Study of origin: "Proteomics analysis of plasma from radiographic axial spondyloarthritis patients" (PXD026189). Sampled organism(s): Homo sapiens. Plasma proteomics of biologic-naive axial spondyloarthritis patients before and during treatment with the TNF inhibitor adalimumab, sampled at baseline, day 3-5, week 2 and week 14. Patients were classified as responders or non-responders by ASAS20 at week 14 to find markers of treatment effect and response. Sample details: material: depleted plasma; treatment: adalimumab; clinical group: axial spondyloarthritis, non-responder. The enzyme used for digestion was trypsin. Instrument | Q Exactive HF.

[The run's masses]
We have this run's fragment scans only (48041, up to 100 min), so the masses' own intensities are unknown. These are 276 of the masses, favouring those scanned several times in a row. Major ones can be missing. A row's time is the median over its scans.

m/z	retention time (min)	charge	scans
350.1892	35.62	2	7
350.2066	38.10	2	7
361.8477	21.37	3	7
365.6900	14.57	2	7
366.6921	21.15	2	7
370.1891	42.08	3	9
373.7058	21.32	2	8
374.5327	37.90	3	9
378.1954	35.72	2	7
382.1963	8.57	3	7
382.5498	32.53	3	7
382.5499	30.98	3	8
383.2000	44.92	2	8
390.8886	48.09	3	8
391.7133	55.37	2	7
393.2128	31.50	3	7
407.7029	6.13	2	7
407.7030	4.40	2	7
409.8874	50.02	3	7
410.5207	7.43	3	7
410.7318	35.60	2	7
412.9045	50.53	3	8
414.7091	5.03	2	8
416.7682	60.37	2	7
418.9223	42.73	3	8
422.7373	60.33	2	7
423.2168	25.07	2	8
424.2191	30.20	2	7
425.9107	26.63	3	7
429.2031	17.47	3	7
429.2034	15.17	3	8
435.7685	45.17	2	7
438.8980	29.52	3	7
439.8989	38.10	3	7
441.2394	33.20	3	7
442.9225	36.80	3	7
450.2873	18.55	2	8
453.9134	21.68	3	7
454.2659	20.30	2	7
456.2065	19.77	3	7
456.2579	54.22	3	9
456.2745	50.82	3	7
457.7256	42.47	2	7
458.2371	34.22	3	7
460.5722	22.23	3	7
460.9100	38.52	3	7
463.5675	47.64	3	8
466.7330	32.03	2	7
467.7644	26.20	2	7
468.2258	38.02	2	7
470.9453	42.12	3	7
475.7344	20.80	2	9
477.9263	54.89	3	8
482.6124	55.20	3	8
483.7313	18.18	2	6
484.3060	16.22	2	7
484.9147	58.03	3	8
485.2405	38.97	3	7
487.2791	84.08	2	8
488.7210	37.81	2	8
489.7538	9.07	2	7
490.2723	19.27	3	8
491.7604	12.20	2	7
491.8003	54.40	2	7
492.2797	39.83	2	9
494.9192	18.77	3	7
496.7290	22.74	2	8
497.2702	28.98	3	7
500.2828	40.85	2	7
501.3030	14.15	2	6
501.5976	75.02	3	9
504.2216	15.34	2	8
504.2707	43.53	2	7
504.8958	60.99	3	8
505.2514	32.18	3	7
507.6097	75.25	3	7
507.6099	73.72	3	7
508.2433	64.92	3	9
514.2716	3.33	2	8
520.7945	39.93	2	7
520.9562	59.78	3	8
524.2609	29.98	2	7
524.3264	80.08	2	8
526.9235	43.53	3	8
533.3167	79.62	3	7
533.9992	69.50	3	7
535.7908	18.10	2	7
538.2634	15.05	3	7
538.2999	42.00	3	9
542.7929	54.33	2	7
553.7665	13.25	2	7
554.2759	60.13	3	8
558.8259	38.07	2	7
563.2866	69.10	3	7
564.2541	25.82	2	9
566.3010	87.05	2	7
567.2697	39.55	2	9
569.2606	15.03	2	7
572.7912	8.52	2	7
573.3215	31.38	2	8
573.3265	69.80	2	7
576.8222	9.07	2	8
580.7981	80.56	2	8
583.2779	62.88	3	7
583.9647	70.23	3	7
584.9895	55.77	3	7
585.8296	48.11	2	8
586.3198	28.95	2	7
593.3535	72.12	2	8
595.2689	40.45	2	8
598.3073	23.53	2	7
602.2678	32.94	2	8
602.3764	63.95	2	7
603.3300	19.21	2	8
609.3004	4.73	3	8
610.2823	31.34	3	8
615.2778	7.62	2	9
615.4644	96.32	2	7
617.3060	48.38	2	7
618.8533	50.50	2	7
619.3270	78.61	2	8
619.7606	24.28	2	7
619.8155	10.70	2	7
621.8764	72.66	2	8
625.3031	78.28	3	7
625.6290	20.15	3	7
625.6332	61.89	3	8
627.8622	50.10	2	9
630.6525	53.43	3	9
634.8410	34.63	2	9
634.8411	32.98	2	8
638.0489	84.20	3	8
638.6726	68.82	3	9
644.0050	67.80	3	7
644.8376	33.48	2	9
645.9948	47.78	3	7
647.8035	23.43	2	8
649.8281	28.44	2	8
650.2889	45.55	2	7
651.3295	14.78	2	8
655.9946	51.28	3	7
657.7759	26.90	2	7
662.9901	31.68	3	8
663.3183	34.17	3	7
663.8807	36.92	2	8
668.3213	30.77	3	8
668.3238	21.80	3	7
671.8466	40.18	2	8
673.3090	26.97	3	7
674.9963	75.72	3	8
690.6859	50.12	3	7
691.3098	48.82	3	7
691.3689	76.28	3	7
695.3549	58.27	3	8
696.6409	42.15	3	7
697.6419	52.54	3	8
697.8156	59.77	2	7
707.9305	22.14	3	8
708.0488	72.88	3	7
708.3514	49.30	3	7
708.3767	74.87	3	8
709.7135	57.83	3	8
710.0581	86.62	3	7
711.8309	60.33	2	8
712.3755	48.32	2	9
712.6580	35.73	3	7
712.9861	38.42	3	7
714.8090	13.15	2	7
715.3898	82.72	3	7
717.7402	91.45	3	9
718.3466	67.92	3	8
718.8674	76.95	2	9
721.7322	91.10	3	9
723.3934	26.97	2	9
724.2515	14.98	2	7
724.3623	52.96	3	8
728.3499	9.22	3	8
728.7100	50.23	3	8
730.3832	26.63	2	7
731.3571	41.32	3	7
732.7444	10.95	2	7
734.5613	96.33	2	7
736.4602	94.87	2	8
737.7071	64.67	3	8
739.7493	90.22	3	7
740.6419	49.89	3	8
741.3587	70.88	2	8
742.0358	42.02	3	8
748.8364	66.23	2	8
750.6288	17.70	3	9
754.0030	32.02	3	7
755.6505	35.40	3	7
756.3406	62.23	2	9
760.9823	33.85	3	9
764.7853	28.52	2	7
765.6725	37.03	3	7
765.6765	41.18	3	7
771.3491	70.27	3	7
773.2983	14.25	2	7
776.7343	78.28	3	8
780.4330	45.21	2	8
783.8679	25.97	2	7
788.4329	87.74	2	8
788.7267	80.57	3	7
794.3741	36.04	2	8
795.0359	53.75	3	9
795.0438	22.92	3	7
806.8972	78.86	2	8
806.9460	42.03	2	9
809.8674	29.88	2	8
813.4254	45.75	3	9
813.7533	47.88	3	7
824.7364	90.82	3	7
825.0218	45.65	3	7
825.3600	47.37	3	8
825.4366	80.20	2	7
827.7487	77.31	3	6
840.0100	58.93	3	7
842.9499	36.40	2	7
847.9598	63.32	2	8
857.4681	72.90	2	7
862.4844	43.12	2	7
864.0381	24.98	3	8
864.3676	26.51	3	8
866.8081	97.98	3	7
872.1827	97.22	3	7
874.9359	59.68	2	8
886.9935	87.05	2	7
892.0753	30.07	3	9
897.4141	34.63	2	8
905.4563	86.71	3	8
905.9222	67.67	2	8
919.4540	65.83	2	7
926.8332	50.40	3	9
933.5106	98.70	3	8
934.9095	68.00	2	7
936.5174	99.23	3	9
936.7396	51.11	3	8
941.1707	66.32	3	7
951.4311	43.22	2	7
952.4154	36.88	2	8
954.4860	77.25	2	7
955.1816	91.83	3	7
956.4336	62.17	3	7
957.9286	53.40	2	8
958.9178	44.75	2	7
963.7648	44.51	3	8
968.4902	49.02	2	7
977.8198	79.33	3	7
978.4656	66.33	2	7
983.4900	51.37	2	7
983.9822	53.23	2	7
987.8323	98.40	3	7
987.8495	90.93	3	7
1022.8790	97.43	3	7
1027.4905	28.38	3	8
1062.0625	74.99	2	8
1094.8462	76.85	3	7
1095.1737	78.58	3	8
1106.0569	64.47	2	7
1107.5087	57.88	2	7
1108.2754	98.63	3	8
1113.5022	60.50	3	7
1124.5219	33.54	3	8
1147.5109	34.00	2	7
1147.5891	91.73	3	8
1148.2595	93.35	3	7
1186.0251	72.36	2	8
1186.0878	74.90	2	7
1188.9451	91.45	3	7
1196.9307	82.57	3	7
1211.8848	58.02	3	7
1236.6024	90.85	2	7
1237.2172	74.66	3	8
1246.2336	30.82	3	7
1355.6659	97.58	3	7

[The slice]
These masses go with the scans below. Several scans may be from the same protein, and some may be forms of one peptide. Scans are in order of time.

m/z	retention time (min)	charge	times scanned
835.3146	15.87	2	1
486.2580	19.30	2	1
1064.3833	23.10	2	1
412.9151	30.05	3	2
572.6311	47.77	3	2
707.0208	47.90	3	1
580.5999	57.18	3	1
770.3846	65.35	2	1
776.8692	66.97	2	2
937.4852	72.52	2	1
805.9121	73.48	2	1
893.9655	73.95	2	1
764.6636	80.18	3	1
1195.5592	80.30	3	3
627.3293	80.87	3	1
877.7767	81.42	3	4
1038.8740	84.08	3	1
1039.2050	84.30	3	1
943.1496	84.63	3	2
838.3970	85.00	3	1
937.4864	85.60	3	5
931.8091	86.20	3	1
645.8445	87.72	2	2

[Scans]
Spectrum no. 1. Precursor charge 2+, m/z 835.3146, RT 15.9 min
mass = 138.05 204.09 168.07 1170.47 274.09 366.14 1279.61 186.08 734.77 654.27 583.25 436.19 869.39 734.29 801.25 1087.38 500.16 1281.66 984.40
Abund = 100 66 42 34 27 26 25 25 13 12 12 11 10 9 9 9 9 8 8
Identified fragments: 436.19 [y3 +C[+57.0215]EK] | 583.25 [y4 +F] | 869.39 [y7 +SQA] | 984.40 [y8 +D] | 1170.47 [y10 +GE] | 654.27 [y11²⁺ +H] | 734.29 [y12²⁺ +C[+57.0215]] | 500.16 [b4] | 801.25 [b7 +GED] | 1087.38 [b10 +SQA]
Top hit: SDC[+57.0215]HGEDSQAFC[+57.0215]EK, high
Protein: Alpha-2-macroglobulin (A2M, P01023)

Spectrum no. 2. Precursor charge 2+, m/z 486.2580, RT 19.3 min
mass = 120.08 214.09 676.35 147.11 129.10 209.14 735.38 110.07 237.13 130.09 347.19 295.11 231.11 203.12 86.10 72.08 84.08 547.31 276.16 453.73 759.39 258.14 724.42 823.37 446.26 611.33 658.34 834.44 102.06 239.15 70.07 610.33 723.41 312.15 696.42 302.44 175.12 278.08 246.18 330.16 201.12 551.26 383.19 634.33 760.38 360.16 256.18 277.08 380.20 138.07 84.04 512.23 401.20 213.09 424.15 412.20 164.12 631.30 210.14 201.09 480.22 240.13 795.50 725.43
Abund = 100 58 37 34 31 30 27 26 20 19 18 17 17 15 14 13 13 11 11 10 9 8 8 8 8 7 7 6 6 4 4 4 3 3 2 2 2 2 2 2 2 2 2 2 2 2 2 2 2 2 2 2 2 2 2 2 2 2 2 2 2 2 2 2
Identified fragments: 175.12 [y1 +R] | 634.33 [y5] | 735.38 [y6 +T] | 834.44 [y7 +V] | 237.13 [b2 +HV] | 209.14 [a2] | 72.08 [immonium V] | 86.10 [immonium L/I] | 110.07 [immonium H]
Top hit: HVTVSIC[+57.0215]R, low
Protein: Alpha-2-macroglobulin (A2M, P01023), if the peptide is right

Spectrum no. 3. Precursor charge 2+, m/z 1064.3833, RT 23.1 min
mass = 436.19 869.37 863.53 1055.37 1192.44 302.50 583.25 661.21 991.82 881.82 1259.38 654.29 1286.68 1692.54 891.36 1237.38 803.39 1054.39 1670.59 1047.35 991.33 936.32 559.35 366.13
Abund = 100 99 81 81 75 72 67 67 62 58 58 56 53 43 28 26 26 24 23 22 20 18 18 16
Identified fragments: 436.19 [y3 +C[+57.0215]EK] | 583.25 [y4 +F] | 654.29 [y5 +A] | 869.37 [y7 +SQ] | 1192.44 [y10 +GE[+21.9819]D] | 881.82 [y15²⁺] | 366.13 [b3 +YSD] | 936.32 [b8] | 1259.38 [b11 +GE[+21.9819]D] | 991.33 [b17²⁺] | 1055.37 [parent-H2O²⁺]
Top hit: YSDASDC[+57.0215]HGEDSQAFC[+57.0215]EK plus a sodium ion in place of a proton (+21.982 Da), site not determined, low
Protein: Alpha-2-macroglobulin (A2M, P01023), if the peptide is right

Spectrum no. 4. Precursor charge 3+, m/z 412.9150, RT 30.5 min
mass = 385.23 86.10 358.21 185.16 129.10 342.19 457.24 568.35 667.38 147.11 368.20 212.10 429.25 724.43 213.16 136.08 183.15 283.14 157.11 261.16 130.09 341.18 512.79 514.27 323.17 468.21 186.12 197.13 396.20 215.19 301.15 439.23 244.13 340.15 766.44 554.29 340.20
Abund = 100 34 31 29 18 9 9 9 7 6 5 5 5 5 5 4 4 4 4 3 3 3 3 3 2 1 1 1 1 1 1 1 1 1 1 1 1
Identified fragments: 147.11 [y1 +K] | 261.16 [y2 +N] | 358.21 [y3 +P] | 568.35 [y5 +PI] | 724.43 [y7 +GV] | 512.79 [y10²⁺ +DGK] | 213.16 [b2 +LV] | 766.44 [b8] | 129.10 [y1-H2O] | 130.09 [y1-NH3] | 244.13 [y2-NH3] | 340.20 [y3-H2O] | 341.18 [y3-NH3] | 185.16 [a2] | 186.12 [int GK] | 197.13 [int VP] | 212.10 [int PN] | 301.15 [int DGK] | 86.10 [immonium L/I]
Top hit: LVDGKGVPIPNK, high
Protein: Alpha-2-macroglobulin (A2M, P01023) (or a close relative)

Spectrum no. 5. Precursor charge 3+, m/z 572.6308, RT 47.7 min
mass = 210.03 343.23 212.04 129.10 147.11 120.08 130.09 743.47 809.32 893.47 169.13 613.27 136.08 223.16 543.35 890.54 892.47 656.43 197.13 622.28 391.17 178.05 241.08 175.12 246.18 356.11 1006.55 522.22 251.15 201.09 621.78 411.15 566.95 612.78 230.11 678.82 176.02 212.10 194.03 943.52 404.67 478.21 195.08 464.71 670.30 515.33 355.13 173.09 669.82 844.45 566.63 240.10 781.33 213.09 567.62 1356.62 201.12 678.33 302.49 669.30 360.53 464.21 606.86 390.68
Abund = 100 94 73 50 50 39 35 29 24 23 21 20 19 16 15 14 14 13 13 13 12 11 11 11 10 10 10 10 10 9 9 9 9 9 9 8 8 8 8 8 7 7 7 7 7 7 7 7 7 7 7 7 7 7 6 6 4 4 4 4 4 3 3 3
Identified fragments: 147.11 [y1 +K] | 246.18 [y2 +V] | 343.23 [y3 +P] | 543.35 [y5 +SI] | 656.43 [y6 +I] | 743.47 [y7 +S] | 890.54 [y8 +F] | 606.86 [y11²⁺ +KGH] | 129.10 [y1-H2O] | 130.09 [y1-NH3] | 240.10 [b2-H2O] | 241.08 [b2-NH3] | 355.13 [b3-H2O] | 356.11 [b3-NH3] | 809.32 [b7-NH3] | 404.67 [b7-H2O²⁺] | 478.21 [b8-H2O²⁺] | 522.22 [b9-NH3²⁺] | 621.78 [b11-H2O²⁺] | 622.28 [b11-NH3²⁺] | 1356.62 [b12-NH3] | 678.33 [b12-H2O²⁺] | 678.82 [b12-NH3²⁺] | 230.11 [a2] | 566.63 [parent-H2O³⁺] | 566.95 [parent-NH3³⁺] | 169.13 [int PV-CO] | 197.13 [int PV] | 201.12 [int SI] | 120.08 [immonium F]
Top hit: QEDMKGHFSISIPVK, high
Protein: Alpha-2-macroglobulin (A2M, P01023)

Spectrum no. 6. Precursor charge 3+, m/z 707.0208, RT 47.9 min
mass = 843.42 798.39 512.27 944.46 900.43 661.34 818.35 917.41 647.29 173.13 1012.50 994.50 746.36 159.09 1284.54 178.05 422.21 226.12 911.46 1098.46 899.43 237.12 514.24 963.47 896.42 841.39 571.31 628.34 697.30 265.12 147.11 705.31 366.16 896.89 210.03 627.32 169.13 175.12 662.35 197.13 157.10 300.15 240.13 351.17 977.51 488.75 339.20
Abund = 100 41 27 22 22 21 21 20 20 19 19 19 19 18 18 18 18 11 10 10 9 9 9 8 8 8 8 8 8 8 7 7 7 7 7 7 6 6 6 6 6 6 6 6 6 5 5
Identified fragments: 147.11 [y1 +K] | 237.12 [y4²⁺ +TNE[-18.0106]] | 647.29 [y6 +SS] | 746.36 [y7 +V] | 843.42 [y8 +P] | 422.21 [y8²⁺] | 944.46 [y9 +T] | 661.34 [y12²⁺ +ITY] | 351.17 [b3 +HNV] | 514.24 [b4 +Y] | 627.32 [b5 +I] | 798.39 [b7 +NG] | 911.46 [b8 +I] | 240.13 [y2-H2O] | 994.50 [b9-H2O] | 169.13 [int PV-CO] | 197.13 [int PV] | 265.12 [int TY] | 366.16 [int TYT]
Top hit: HNVYINGITYTPVSSTNE[-18.0106]K, low / HNVYINGITYTPVS[-18.0106]STNEK, very low / HNVYINGITYTPVSS[-18.0106]TNEK, very low / HNVYINGITYTPVSST[-18.0106]NEK, very low
Protein: Alpha-2-macroglobulin (A2M, P01023)

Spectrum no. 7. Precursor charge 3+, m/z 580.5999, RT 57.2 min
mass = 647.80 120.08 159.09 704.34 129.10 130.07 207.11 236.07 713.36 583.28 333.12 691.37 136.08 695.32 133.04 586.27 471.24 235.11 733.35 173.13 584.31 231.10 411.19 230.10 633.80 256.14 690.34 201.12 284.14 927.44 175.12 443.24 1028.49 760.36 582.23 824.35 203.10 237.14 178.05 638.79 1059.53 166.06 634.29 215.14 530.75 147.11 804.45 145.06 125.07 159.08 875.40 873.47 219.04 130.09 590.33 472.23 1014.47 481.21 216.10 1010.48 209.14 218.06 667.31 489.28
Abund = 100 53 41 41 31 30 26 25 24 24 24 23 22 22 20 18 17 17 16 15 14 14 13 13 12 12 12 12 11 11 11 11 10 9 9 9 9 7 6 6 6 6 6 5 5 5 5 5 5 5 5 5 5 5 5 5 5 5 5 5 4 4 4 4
Identified fragments: 236.07 [y2 +C[+57.0215]G] | 333.12 [y3 +P] | 235.11 [b2 +SF] | 471.24 [b4 +VH] | 584.31 [b5 +L] | 713.36 [b6 +E] | 1028.49 [b9 +PMS] | 583.28 [b10²⁺ +H] | 647.80 [b11²⁺ +E] | 704.34 [b12²⁺ +L] | 218.06 [y2-H2O] | 1010.48 [b9-H2O] | 638.79 [b11-H2O²⁺] | 207.11 [a2] | 443.24 [a4] | 209.14 [int VH-CO] | 237.14 [int VH] | 582.23 [int PMSHE] | 695.32 [int PMSHEL] | 120.08 [immonium F] | 133.04 [immonium C(cam)]
Top hit: SFVHLEPMSHELPC[+57.0215]G, high
Protein: Alpha-2-macroglobulin (A2M, P01023)

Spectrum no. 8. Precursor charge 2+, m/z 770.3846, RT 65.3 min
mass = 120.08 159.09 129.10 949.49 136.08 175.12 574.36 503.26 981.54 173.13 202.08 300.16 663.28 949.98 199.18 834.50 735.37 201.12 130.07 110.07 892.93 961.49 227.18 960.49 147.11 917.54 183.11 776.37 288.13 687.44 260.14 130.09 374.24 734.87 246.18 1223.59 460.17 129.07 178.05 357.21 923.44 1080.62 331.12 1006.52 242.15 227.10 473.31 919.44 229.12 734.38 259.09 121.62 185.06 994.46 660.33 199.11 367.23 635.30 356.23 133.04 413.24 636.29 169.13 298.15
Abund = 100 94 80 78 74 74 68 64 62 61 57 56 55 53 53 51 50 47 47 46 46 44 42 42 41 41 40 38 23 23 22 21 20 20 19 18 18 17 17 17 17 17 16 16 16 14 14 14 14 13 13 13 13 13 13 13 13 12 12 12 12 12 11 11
Identified fragments: 147.11 [y1 +K] | 246.18 [y2 +V] | 374.24 [y3 +Q] | 473.31 [y4 +V] | 574.36 [y5 +T] | 687.44 [y6 +L] | 834.50 [y7 +F] | 981.54 [y8 +M[+15.9949]] | 1080.62 [y9 +V] | 202.08 [b2 +SN] | 331.12 [b3 +E] | 460.17 [b4 +E] | 129.10 [y1-H2O] | 130.09 [y1-NH3] | 356.23 [y3-H2O] | 357.21 [y3-NH3] | 917.54 [y8-CH4SO] | 185.06 [b2-NH3] | 120.08 [immonium F]
Top hit: SNEEVM[+15.9949]FLTVQVK, fairly high
Protein: Alpha-2-macroglobulin (A2M, P01023)

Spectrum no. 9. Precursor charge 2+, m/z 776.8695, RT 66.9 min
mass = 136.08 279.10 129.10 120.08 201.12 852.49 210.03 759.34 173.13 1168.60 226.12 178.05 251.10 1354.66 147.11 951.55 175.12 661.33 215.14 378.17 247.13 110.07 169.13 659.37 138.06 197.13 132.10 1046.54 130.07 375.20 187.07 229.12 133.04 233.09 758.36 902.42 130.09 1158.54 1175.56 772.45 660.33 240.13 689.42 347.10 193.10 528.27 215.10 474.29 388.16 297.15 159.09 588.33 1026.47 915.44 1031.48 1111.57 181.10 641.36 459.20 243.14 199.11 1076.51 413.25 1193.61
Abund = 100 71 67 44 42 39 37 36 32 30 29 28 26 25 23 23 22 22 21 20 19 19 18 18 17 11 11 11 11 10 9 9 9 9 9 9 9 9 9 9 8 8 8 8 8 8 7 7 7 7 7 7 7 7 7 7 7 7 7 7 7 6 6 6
Identified fragments: 132.10 [y1 +L] | 247.13 [y2 +D] | 474.29 [y4 +KV] | 588.33 [y5 +N] | 659.37 [y6 +A] | 772.45 [y7 +L] | 1175.56 [y10 +ENC[+57.0215]] | 279.10 [b2 +YD] | 378.17 [b3 +V] | 229.12 [y2-H2O] | 641.36 [y6-H2O] | 1158.54 [y10-NH3] | 251.10 [a2] | 388.16 [int NC[+57.0215]L] | 413.25 [int ANKV] | 459.20 [int NC[+57.0215]LA] | 133.04 [immonium C(cam)] | 136.08 [immonium Y]
Top hit: YDVENC[+57.0215]LANKVDL, high
Protein: Alpha-2-macroglobulin (A2M, P01023)

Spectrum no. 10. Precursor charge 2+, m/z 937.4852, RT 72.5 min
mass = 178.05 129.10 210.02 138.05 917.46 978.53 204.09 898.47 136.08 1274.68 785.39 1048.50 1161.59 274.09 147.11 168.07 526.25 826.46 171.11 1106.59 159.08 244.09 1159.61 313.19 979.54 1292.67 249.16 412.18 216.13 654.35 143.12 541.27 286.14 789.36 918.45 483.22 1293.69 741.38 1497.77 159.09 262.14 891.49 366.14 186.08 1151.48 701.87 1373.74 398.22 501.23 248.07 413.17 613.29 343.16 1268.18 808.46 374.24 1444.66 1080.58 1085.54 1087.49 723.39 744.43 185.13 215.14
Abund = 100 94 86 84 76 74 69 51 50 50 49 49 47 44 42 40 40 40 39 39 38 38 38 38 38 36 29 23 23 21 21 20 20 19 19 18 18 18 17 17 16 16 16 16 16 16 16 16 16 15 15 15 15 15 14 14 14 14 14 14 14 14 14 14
Identified fragments: 789.36 [y8] | 917.46 [y9 +K] | 1048.50 [y10 +M] | 1161.59 [y11 +L] | 1274.68 [y12 +L] | 1373.74 [y13 +V] | 171.11 [b2 +AV] | 286.14 [b3 +D] | 501.23 [b5 +QS] | 826.46 [b8 +VLL] | 1497.77 [b14] | 159.08 [y2-H2O] | 483.22 [b5-H2O] | 808.46 [b8-H2O] | 143.12 [a2] | 343.16 [int VDQ] | 413.17 [int PDAE] | 526.25 [int PDAEL]
Top hit: AVDQSVLLMKPDAELSAS, high
Protein: Alpha-2-macroglobulin (A2M, P01023)

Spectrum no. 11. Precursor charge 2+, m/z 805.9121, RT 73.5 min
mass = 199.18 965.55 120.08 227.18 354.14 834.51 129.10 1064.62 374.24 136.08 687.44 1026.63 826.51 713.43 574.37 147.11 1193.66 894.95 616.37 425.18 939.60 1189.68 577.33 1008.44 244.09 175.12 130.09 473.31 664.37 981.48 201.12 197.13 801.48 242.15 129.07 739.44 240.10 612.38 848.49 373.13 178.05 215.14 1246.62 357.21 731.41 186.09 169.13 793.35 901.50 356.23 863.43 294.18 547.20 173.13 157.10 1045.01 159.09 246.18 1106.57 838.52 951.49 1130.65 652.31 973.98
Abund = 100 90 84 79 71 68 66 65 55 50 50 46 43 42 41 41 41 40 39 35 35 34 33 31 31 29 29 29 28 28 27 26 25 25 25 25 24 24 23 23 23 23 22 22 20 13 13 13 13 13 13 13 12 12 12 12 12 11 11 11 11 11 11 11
Compared with scan 8, the neutral mass is about 71.06 Da heavier. Recurring here: that scan's y1, y2, y3, y4, y6 and y7.
Identified fragments: 147.11 [y1 +K] | 246.18 [y2 +V] | 374.24 [y3 +Q] | 473.31 [y4 +V] | 687.44 [y6 +LT] | 834.51 [y7 +F] | 965.55 [y8 +M] | 1064.62 [y9 +V] | 1193.66 [y10 +E] | 547.20 [b5] | 129.10 [y1-H2O] | 130.09 [y1-NH3] | 356.23 [y3-H2O] | 357.21 [y3-NH3] | 373.13 [int NEE] | 120.08 [immonium F]
Top hit: SSNEEVMFLTVQVK, high
Protein: Alpha-2-macroglobulin (A2M, P01023)

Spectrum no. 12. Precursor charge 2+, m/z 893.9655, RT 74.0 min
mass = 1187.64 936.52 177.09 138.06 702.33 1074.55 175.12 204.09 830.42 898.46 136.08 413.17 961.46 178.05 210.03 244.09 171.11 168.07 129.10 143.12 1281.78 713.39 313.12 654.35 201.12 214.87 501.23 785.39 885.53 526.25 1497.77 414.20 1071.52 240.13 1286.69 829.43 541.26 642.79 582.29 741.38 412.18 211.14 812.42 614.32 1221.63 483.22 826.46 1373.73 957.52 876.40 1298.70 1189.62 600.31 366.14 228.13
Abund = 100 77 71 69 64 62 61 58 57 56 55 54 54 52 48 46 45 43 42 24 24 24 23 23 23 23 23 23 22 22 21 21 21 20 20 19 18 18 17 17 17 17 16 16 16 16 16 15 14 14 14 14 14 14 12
Relative to scan 10, this peptide measures about 87.04 Da lighter. Shared peaks include that scan's b2, b5, b8 and b14. Shifted by that mass: scan 10's y8 to 702.33 (y7 here), y9 to 830.42 (y8 here), y10 to 961.46 (y9 here), y11 to 1074.55 (y10 here), y12 to 1187.64 (y11 here).
Identified fragments: 177.09 [y2 +SA] | 702.33 [y7] | 830.42 [y8 +K] | 961.46 [y9 +M] | 1074.55 [y10 +L] | 1187.64 [y11 +L] | 1286.69 [y12 +V] | 1373.73 [y13 +S] | 171.11 [b2 +AV] | 414.20 [b4 +DQ] | 501.23 [b5 +S] | 600.31 [b6 +V] | 713.39 [b7 +L] | 826.46 [b8 +L] | 957.52 [b9 +M] | 1497.77 [b14] | 812.42 [y8-H2O] | 483.22 [b5-H2O] | 582.29 [b6-H2O] | 143.12 [a2] | 413.17 [int PDAE]
Top hit: AVDQSVLLMKPDAELSA, high
Protein: Alpha-2-macroglobulin (A2M, P01023)

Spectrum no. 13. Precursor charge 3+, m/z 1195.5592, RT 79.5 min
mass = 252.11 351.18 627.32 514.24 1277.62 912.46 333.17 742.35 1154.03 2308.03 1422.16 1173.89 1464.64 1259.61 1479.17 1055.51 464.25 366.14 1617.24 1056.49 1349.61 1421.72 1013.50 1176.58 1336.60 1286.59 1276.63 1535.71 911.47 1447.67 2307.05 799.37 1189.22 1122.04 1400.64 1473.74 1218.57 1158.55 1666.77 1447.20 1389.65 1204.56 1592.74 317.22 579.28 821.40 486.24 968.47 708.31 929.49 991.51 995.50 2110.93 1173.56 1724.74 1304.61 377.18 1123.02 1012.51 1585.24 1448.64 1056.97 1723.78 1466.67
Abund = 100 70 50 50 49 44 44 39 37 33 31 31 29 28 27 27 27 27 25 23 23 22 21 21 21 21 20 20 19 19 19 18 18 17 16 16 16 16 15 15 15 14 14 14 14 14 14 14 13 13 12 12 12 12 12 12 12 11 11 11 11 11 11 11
Identified fragments: 317.22 [y3 +GLK] | 464.25 [y4 +M[+15.9949]] | 579.28 [y5 +D] | 968.47 [y8 +FLE] | 1055.51 [y9 +S] | 1218.57 [y10 +Y] | 1349.61 [y11 +M] | 1464.64 [y12 +D] | 1592.74 [y13 +K] | 2308.03 [y20] | 1422.16 [y25²⁺] | 252.11 [b2 +HN] | 351.18 [b3 +V] | 514.24 [b4 +Y] | 627.32 [b5 +I] | 742.35 [b6 +N[+0.9840]] | 799.37 [b7 +G] | 912.46 [b8 +I] | 1013.50 [b9 +T] | 1176.58 [b10 +Y] | 1277.62 [b11 +T] | 1473.74 [b13 +PV] | 991.51 [y9-CH4SO] | 1400.64 [y12-CH4SO] | 333.17 [b3-H2O] | 995.50 [b9-H2O] | 1158.55 [b10-H2O] | 1259.61 [b11-H2O] | 486.24 [a4] | 377.18 [int NVY]
Top hit: HNVYIN[+0.9840]GITYTPVSSTN[+0.9840]EKDMYSFLEDM[+15.9949]GLK, high
Protein: Alpha-2-macroglobulin (A2M, P01023)

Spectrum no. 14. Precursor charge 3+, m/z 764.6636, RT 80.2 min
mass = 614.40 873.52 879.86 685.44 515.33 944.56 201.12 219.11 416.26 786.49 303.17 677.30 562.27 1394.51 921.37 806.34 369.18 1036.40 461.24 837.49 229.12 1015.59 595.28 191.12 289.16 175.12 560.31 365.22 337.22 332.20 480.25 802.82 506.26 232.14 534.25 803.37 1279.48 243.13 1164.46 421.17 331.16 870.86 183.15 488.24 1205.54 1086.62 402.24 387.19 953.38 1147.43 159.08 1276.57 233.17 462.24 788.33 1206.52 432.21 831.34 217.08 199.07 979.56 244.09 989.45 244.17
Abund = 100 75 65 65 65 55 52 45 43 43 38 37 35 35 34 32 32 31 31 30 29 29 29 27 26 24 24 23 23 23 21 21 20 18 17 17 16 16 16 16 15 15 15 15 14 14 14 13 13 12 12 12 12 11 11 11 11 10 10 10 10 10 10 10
Identified fragments: 175.12 [y1 +R] | 289.16 [y2 +N] | 402.24 [y3 +I] | 562.27 [y4 +C[+57.0215]] | 677.30 [y5 +D] | 806.34 [y6 +E] | 921.37 [y7 +N[+0.9840]] | 1036.40 [y8 +D] | 1164.46 [y9 +Q] | 1279.48 [y10 +D] | 1394.51 [y11 +N[+0.9840]] | 802.82 [y13²⁺ +PL] | 831.34 [y14²⁺ +G] | 879.86 [y15²⁺ +P] | 229.12 [b2 +DL] | 387.19 [b4 +TG] | 534.25 [b5 +F] | 788.33 [y6-H2O] | 1147.43 [y9-NH3] | 870.86 [y15-H2O²⁺] | 369.18 [b4-H2O] | 201.12 [a2] | 506.26 [a5] | 480.25 [int PGPLN[+0.9840]]
Top hit: DLTGFPGPLN[+0.9840]DQDN[+0.9840]EDC[+57.0215]INR, high
Protein: Alpha-2-macroglobulin (A2M, P01023)

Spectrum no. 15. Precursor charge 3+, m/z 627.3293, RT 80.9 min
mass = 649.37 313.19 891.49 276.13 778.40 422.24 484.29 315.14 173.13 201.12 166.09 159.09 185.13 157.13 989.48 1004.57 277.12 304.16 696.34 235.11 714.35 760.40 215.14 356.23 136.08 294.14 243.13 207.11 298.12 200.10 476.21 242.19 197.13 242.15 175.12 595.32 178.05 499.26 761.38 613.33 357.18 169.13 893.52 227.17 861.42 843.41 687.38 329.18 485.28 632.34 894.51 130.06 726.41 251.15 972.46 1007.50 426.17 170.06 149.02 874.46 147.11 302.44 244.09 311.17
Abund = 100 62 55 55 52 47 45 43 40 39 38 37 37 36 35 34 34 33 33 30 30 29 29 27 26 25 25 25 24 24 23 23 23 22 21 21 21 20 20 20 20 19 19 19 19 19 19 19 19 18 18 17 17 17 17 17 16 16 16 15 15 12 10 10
Identified fragments: 166.09 [y1 +F] | 294.14 [y2 +Q] | 422.24 [y3 +K] | 649.37 [y6 +GGL] | 778.40 [y7 +E] | 891.49 [y8 +L] | 185.13 [b2 +IA] | 313.19 [b3 +Q] | 499.26 [b4 +W] | 714.35 [b6 +QS] | 861.42 [b7 +F] | 989.48 [b8 +Q] | 276.13 [y2-H2O] | 277.12 [y2-NH3] | 632.34 [y6-NH3] | 760.40 [y7-H2O] | 761.38 [y7-NH3] | 874.46 [y8-NH3] | 696.34 [b6-H2O] | 843.41 [b7-H2O] | 972.46 [b8-NH3] | 157.13 [a2] | 200.10 [int AQ] | 207.11 [int SF-CO] | 215.14 [int LE-CO] | 235.11 [int SF] | 242.15 [int QL] | 242.19 [int LK] | 243.13 [int LE] | 244.09 [int EGG] | 315.14 [int QW] | 356.23 [int GGLK] | 357.18 [int LEGG] | 159.09 [immonium W]
Top hit: IAQWQSFQLEGGLKQF, high
Protein: Alpha-2-macroglobulin (A2M, P01023)

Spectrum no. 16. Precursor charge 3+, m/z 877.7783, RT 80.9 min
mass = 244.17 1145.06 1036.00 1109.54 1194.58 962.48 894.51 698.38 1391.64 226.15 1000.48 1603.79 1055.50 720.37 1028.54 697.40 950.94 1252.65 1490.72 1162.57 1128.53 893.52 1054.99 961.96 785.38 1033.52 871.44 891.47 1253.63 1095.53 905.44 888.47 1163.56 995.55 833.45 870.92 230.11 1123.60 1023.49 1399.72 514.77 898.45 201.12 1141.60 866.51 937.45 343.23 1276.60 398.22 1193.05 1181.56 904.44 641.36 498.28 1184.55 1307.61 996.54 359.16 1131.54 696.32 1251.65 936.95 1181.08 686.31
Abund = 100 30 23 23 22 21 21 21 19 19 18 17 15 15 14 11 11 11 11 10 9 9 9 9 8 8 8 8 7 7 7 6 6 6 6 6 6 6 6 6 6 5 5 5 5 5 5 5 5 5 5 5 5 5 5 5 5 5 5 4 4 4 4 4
Identified fragments: 244.17 [y2 +PK] | 343.23 [y3 +V] | 891.47 [y8] | 1028.54 [y9 +H] | 514.77 [y9²⁺] | 1141.60 [y10 +L] | 720.37 [b6] | 833.45 [b7 +L] | 962.48 [b8 +E] | 1033.52 [b9 +A] | 1162.57 [b10 +E] | 1276.60 [b11 +N] | 1391.64 [b12 +D] | 696.32 [b12²⁺] | 1490.72 [b13 +V] | 1603.79 [b14 +L] | 870.92 [b15²⁺ +H] | 950.94 [b16²⁺ +C[+57.0215]] | 1000.48 [b17²⁺ +V] | 1036.00 [b18²⁺ +A] | 1109.54 [b19²⁺ +F] | 1145.06 [b20²⁺ +A] | 1194.58 [b21²⁺ +V] | 226.15 [y2-H2O] | 1055.50 [y19-H2O²⁺] | 201.12 [int SL]
Top hit: RSLFTDLEAENDVLHC[+57.0215]VAFAVPK, high
Protein: Alpha-2-macroglobulin (A2M, P01023)

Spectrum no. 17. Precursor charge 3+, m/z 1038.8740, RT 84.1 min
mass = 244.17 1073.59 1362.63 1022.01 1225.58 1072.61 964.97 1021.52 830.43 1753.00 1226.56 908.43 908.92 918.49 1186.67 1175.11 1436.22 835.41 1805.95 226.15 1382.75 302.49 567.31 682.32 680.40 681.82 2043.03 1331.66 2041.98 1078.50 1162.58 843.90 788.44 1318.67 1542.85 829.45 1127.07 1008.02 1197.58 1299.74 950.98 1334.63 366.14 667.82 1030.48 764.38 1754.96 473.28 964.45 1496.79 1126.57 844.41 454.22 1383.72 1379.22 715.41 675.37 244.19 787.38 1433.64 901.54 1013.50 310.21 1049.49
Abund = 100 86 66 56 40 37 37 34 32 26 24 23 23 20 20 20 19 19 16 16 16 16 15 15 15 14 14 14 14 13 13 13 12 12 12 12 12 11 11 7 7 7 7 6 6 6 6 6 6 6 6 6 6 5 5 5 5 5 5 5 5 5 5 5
Identified fragments: 244.17 [y2 +PK] | 764.38 [y6] | 1073.59 [y9 +PLV] | 1186.67 [y10 +I] | 1299.74 [y11 +L] | 1542.85 [y13 +NE] | 1753.00 [y15 +PL] | 835.41 [b7] | 964.45 [b8 +E] | 1078.50 [b9 +N] | 1225.58 [b10 +F] | 1362.63 [b11 +H] | 681.82 [b11²⁺] | 843.90 [b14²⁺ +PLN] | 908.43 [b15²⁺ +E] | 964.97 [b16²⁺ +L] | 2041.98 [b17 +I] | 1021.52 [b17²⁺] | 1126.57 [b19²⁺ +PL] | 1436.22 [b24²⁺] | 226.15 [y2-H2O] | 1197.58 [a10] | 1334.63 [a11] | 310.21 [int PLV] | 473.28 [int PLVY] | 567.31 [int PLNEL] | 680.40 [int PLNELI] | 715.41 [int PLVYIQ[+0.9840]] | 682.32 [b11²⁺+i]
Top hit: FRVVSMDENFHPLNELIPLVYIQ[+0.9840]DPK, fairly high
Protein: Alpha-2-macroglobulin (A2M, P01023)

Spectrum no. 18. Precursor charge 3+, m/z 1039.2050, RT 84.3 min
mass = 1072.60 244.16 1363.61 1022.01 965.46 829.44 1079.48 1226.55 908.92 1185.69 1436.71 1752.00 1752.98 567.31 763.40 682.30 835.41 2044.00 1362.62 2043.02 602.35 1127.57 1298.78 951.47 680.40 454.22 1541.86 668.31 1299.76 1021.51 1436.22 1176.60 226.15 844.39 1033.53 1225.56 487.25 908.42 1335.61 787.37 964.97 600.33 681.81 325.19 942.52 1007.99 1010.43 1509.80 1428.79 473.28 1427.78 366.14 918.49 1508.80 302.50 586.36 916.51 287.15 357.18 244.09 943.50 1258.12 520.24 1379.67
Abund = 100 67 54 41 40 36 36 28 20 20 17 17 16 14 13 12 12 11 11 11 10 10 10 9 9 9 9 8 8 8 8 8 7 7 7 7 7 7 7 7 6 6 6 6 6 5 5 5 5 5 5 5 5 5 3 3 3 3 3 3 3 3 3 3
Identified fragments: 244.16 [y2 +PK] | 487.25 [y4 +QD] | 600.33 [y5 +I] | 763.40 [y6 +Y] | 1072.60 [y9 +PLV] | 1185.69 [y10 +I] | 1298.78 [y11 +L] | 1541.86 [y13 +NE] | 1752.00 [y15 +PL] | 835.41 [b7] | 1079.48 [b9 +EN[+0.9840]] | 1226.55 [b10 +F] | 1363.61 [b11 +H] | 682.30 [b11²⁺] | 787.37 [b13²⁺ +PL] | 844.39 [b14²⁺ +N] | 908.92 [b15²⁺ +E] | 965.46 [b16²⁺ +L] | 2043.02 [b17 +I] | 1022.01 [b17²⁺] | 1176.60 [b20²⁺ +PLV] | 1258.12 [b21²⁺ +Y] | 1436.22 [b24²⁺ +IQD] | 226.15 [y2-H2O] | 287.15 [b2-NH3] | 1335.61 [a11] | 244.09 [int NE] | 325.19 [int PLN] | 357.18 [int LNE] | 473.28 [int PLVY] | 520.24 [int YIQD] | 567.31 [int PLNEL] | 586.36 [int PLVYI] | 680.40 [int PLNELI] | 1436.71 [b24²⁺+i]
Top hit: FRVVSMDEN[+0.9840]FHPLNELIPLVYIQDPK at M+1, fairly high
Protein: Alpha-2-macroglobulin (A2M, P01023)

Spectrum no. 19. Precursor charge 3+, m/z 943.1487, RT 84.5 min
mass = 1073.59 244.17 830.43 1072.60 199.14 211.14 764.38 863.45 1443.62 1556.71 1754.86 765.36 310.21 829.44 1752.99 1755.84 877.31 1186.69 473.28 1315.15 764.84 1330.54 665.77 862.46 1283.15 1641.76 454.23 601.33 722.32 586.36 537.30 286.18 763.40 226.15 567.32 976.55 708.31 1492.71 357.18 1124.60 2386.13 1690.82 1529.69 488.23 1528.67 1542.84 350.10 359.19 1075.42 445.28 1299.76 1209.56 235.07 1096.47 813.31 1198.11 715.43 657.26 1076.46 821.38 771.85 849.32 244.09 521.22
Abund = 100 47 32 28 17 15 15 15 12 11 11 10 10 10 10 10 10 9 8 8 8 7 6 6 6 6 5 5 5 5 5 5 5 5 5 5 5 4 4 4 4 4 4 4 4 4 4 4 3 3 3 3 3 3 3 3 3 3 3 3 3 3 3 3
Relative to scan 17, this peptide measures about 287.18 Da lighter. Shared peaks include scan 17's y2, y6, y9, y10, y11, y13 and y15. Shifted by that mass, divided by the ion's charge: scan 17's b15²⁺ to 764.84 (b13²⁺ here), b16²⁺ to 821.38 (b14²⁺ here).
Identified fragments: 244.17 [y2 +PK] | 359.19 [y3 +D] | 488.23 [y4 +Q[+0.9840]] | 601.33 [y5 +I] | 764.38 [y6 +Y] | 863.45 [y7 +V] | 976.55 [y8 +L] | 1073.59 [y9 +P] | 537.30 [y9²⁺] | 1186.69 [y10 +I] | 1299.76 [y11 +L] | 1542.84 [y13 +NE] | 1752.99 [y15 +PL] | 1198.11 [y20²⁺] | 1315.15 [y22²⁺ +SM[+15.9949]] | 199.14 [b2 +VV] | 286.18 [b3 +S] | 1528.67 [b13] | 764.84 [b13²⁺] | 1641.76 [b14 +L] | 821.38 [b14²⁺] | 1754.86 [b15 +I] | 226.15 [y2-H2O] | 763.40 [y13-NH3²⁺] | 1283.15 [y22-CH4SO²⁺] | 211.14 [int PL] | 235.07 [int SM[+15.9949]] | 244.09 [int EN] | 310.21 [int PLV] | 350.10 [int SM[+15.9949]D] | 357.18 [int LNE] | 454.23 [int PLNE] | 473.28 [int PLVY] | 521.22 [int YIQ[+0.9840]D] | 567.32 [int PLNEL] | 586.36 [int PLVYI]
Top hit: VVSM[+15.9949]DENFHPLNELIPLVYIQ[+0.9840]DPK, high
Protein: Alpha-2-macroglobulin (A2M, P01023)

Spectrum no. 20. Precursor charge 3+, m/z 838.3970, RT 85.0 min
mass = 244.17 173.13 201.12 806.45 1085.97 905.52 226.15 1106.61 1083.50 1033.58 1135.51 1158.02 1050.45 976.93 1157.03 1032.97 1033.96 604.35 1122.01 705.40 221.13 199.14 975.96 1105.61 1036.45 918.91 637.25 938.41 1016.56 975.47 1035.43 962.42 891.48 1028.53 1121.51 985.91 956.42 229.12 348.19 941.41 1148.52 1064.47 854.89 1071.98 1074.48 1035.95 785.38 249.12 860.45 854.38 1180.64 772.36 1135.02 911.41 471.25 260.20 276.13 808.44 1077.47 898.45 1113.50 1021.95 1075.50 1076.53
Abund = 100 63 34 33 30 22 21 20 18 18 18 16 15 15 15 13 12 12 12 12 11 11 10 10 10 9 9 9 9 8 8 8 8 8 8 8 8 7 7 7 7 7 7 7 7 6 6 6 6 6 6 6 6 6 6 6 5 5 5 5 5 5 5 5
Compared with scan 16, the neutral mass is about 118.14 Da lighter. Shared peaks include scan 16's y2, y8 and y9. Shifted by that mass, divided by the ion's charge: that scan's b17²⁺ to 941.41 (b16²⁺ here), b18²⁺ to 976.93 (b17²⁺ here), b19²⁺ to 1050.45 (b18²⁺ here), b20²⁺ to 1085.97 (b19²⁺ here), b21²⁺ to 1135.51 (b20²⁺ here).
Identified fragments: 244.17 [y2 +PK] | 891.48 [y8] | 1028.53 [y9 +H] | 918.91 [y16²⁺] | 975.47 [y17²⁺ +L] | 1032.97 [y18²⁺ +D] | 1083.50 [y19²⁺ +T] | 1157.03 [y20²⁺ +F] | 201.12 [b2 +SL] | 348.19 [b3 +F] | 941.41 [b16²⁺] | 976.93 [b17²⁺ +A] | 1050.45 [b18²⁺ +F] | 1085.97 [b19²⁺ +A] | 1135.51 [b20²⁺ +V] | 226.15 [y2-H2O] | 1148.52 [y20-NH3²⁺] | 1077.47 [b19-NH3²⁺] | 173.13 [a2] | 221.13 [int FT-CO] | 229.12 [int DL] | 249.12 [int FT]
Top hit: SLFTDLEAENDVLHC[+57.0215]VAFAVPK and a potassium ion in place of a proton (+37.956 Da), position not fixed by the fragments, fairly high
Protein: Alpha-2-macroglobulin (A2M, P01023)

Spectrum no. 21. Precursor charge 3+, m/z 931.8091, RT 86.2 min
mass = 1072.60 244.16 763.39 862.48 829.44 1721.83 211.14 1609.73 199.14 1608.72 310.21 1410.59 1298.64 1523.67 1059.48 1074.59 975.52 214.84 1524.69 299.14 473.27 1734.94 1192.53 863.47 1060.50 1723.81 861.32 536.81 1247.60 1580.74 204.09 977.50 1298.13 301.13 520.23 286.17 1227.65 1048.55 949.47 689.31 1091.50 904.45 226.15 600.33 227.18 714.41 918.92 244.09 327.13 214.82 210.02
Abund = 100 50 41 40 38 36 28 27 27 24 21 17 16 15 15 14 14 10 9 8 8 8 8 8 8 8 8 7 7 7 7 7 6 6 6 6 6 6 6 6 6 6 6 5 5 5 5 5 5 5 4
Identified fragments: 244.16 [y2 +PK] | 600.33 [y5 +IQD] | 763.39 [y6 +Y] | 862.48 [y7 +V] | 1072.60 [y9 +PL] | 536.81 [y9²⁺] | 714.41 [y12²⁺ +ELI] | 1734.94 [y15 +PLN[-17.0265]] | 1298.13 [y22²⁺] | 199.14 [b2 +VV] | 286.17 [b3 +S] | 1608.72 [b14] | 1721.83 [b15 +I] | 226.15 [y2-H2O] | 1580.74 [a14] | 211.14 [int PL] | 227.18 [int LI] | 244.09 [int EN] | 310.21 [int PLV] | 473.27 [int PLVY] | 1298.64 [y22²⁺+i] | 1609.73 [b14+i]
Top hit: VVSMDENFHPLN[-17.0265]ELIPLVYIQDPK, very low / VVSMDEN[-17.0265]FHPLNELIPLVYIQDPK, very low
Protein: Alpha-2-macroglobulin (A2M, P01023), if the peptide is right

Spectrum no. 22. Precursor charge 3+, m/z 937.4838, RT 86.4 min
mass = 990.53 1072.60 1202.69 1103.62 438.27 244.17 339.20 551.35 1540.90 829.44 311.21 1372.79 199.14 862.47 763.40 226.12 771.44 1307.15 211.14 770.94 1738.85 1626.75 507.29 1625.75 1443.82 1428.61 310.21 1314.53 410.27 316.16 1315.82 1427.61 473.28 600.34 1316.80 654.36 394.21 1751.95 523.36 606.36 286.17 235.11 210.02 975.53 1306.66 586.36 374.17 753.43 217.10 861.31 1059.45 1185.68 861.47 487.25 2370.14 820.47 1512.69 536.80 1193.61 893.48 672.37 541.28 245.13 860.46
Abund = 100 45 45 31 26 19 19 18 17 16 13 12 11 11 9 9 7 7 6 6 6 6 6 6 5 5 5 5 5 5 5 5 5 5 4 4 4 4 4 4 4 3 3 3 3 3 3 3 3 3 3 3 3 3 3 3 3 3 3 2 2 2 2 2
Compared with scan 19, the neutral mass is about 16.99 Da lighter. The peaks in common include that scan's b2, b3 and y2. Shifted by that mass, divided by the ion's charge: scan 19's y22²⁺ to 1306.66.
Identified fragments: 244.17 [y2 +PK] | 487.25 [y4 +QD] | 600.34 [y5 +I] | 763.40 [y6 +Y] | 862.47 [y7 +V] | 975.53 [y8 +L] | 1072.60 [y9 +P] | 536.80 [y9²⁺] | 1185.68 [y10 +I] | 771.44 [y13²⁺ +NEL] | 1306.66 [y22²⁺] | 199.14 [b2 +VV] | 286.17 [b3 +S] | 1059.45 [b9] | 1512.69 [b13] | 1625.75 [b14 +L] | 1738.85 [b15 +I] | 310.21 [int PLV] | 473.28 [int PLVY] | 586.36 [int PLVYI] | 1307.15 [y22²⁺+i] | 1626.75 [b14+i]
Top hit: VVSMDENFHPLNELIPLVYIQDPK, high
Protein: Alpha-2-macroglobulin (A2M, P01023)

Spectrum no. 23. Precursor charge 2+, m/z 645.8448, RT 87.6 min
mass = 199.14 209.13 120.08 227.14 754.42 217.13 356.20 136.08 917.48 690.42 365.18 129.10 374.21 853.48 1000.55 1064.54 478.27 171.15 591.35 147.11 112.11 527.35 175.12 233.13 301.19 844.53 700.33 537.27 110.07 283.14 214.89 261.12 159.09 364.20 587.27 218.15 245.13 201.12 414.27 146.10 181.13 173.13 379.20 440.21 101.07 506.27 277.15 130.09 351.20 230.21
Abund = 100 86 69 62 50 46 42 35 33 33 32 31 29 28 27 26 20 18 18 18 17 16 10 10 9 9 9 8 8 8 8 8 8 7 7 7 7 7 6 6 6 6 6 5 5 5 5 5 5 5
Identified fragments: 147.11 [y1 +K] | 218.15 [y2 +A] | 365.18 [y3 +M[+15.9949]] | 478.27 [y4 +I] | 591.35 [y5 +L] | 754.42 [y6 +Y] | 917.48 [y7 +Y] | 1064.54 [y8 +F] | 227.14 [b2 +[+26.0157]-LS] | 374.21 [b3 +F] | 537.27 [b4 +Y] | 700.33 [b5 +Y] | 129.10 [y1-H2O] | 130.09 [y1-NH3] | 201.12 [y2-NH3] | 301.19 [y3-CH4SO] | 414.27 [y4-CH4SO] | 527.35 [y5-CH4SO] | 690.42 [y6-CH4SO] | 853.48 [y7-CH4SO] | 1000.55 [y8-CH4SO] | 209.13 [b2-H2O] | 356.20 [b3-H2O] | 112.11 [a1] | 199.14 [a2] | 277.15 [int YL] | 440.21 [int YYL] | 120.08 [immonium F] | 136.08 [immonium Y]
Top hit: [+26.0157]-LSFYYLIM[+15.9949]AK, fairly high
Protein: Alpha-2-macroglobulin (A2M, P01023)

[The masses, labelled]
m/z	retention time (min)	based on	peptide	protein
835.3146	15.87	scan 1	SDC[+57.0215]HGEDSQAFC[+57.0215]EK	A2M
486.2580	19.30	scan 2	HVTVSIC[+57.0215]R (uncertain)	A2M, if the peptide is right
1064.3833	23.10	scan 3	YSDASDC[+57.0215]HGEDSQAFC[+57.0215]EK with a sodium ion in place of a proton (+21.982 Da); the site is not settled (only a guess)	A2M, if the peptide is right
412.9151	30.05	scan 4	LVDGKGVPIPNK	A2M (or a close relative)
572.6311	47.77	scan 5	QEDMKGHFSISIPVK	A2M
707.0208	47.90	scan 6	HNVYINGITYTPVSSTNE[-18.0106]K (site uncertain)	A2M
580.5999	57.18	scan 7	SFVHLEPMSHELPC[+57.0215]G	A2M
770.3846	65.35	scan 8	SNEEVM[+15.9949]FLTVQVK	A2M
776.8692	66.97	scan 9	YDVENC[+57.0215]LANKVDL	A2M
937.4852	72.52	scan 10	AVDQSVLLMKPDAELSAS	A2M
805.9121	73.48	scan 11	SSNEEVMFLTVQVK	A2M
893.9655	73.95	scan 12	AVDQSVLLMKPDAELSA	A2M
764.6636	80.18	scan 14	DLTGFPGPLN[+0.9840]DQDN[+0.9840]EDC[+57.0215]INR	A2M
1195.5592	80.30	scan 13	HNVYIN[+0.9840]GITYTPVSSTN[+0.9840]EKDMYSFLEDM[+15.9949]GLK	A2M
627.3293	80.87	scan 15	IAQWQSFQLEGGLKQF	A2M
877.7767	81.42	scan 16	RSLFTDLEAENDVLHC[+57.0215]VAFAVPK	A2M
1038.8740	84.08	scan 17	FRVVSMDENFHPLNELIPLVYIQ[+0.9840]DPK	A2M
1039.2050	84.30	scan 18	FRVVSMDEN[+0.9840]FHPLNELIPLVYIQDPK at M+1	A2M
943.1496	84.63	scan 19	VVSM[+15.9949]DENFHPLNELIPLVYIQ[+0.9840]DPK	A2M
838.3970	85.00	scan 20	SLFTDLEAENDVLHC[+57.0215]VAFAVPK + a potassium ion in place of a proton (+37.956 Da) (site open)	A2M
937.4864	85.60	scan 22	VVSMDENFHPLNELIPLVYIQDPK	A2M
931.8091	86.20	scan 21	VVSMDENFHPLN[-17.0265]ELIPLVYIQDPK (only a guess)	A2M, if the peptide is right
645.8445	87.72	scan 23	[+26.0157]-LSFYYLIM[+15.9949]AK	A2M

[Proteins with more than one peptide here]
- Scans 1, 4, 5, 6, 7, 8, 9, 10, 11, 12, 13, 14, 15, 16, 17, 18, 19, 20, 22 and 23: 18 peptides of Alpha-2-macroglobulin (A2M, P01023). These scans cover residues 71-93, 95-108, 146-171, 175-190, 276-289, 371-382, 457-471, 493-502, 517-531, 558-570, 599-616 and 626-676 of its 1474 residues. 1 of the peptides could also come from a close relative. Scans 2, 3 and 21 may belong here too.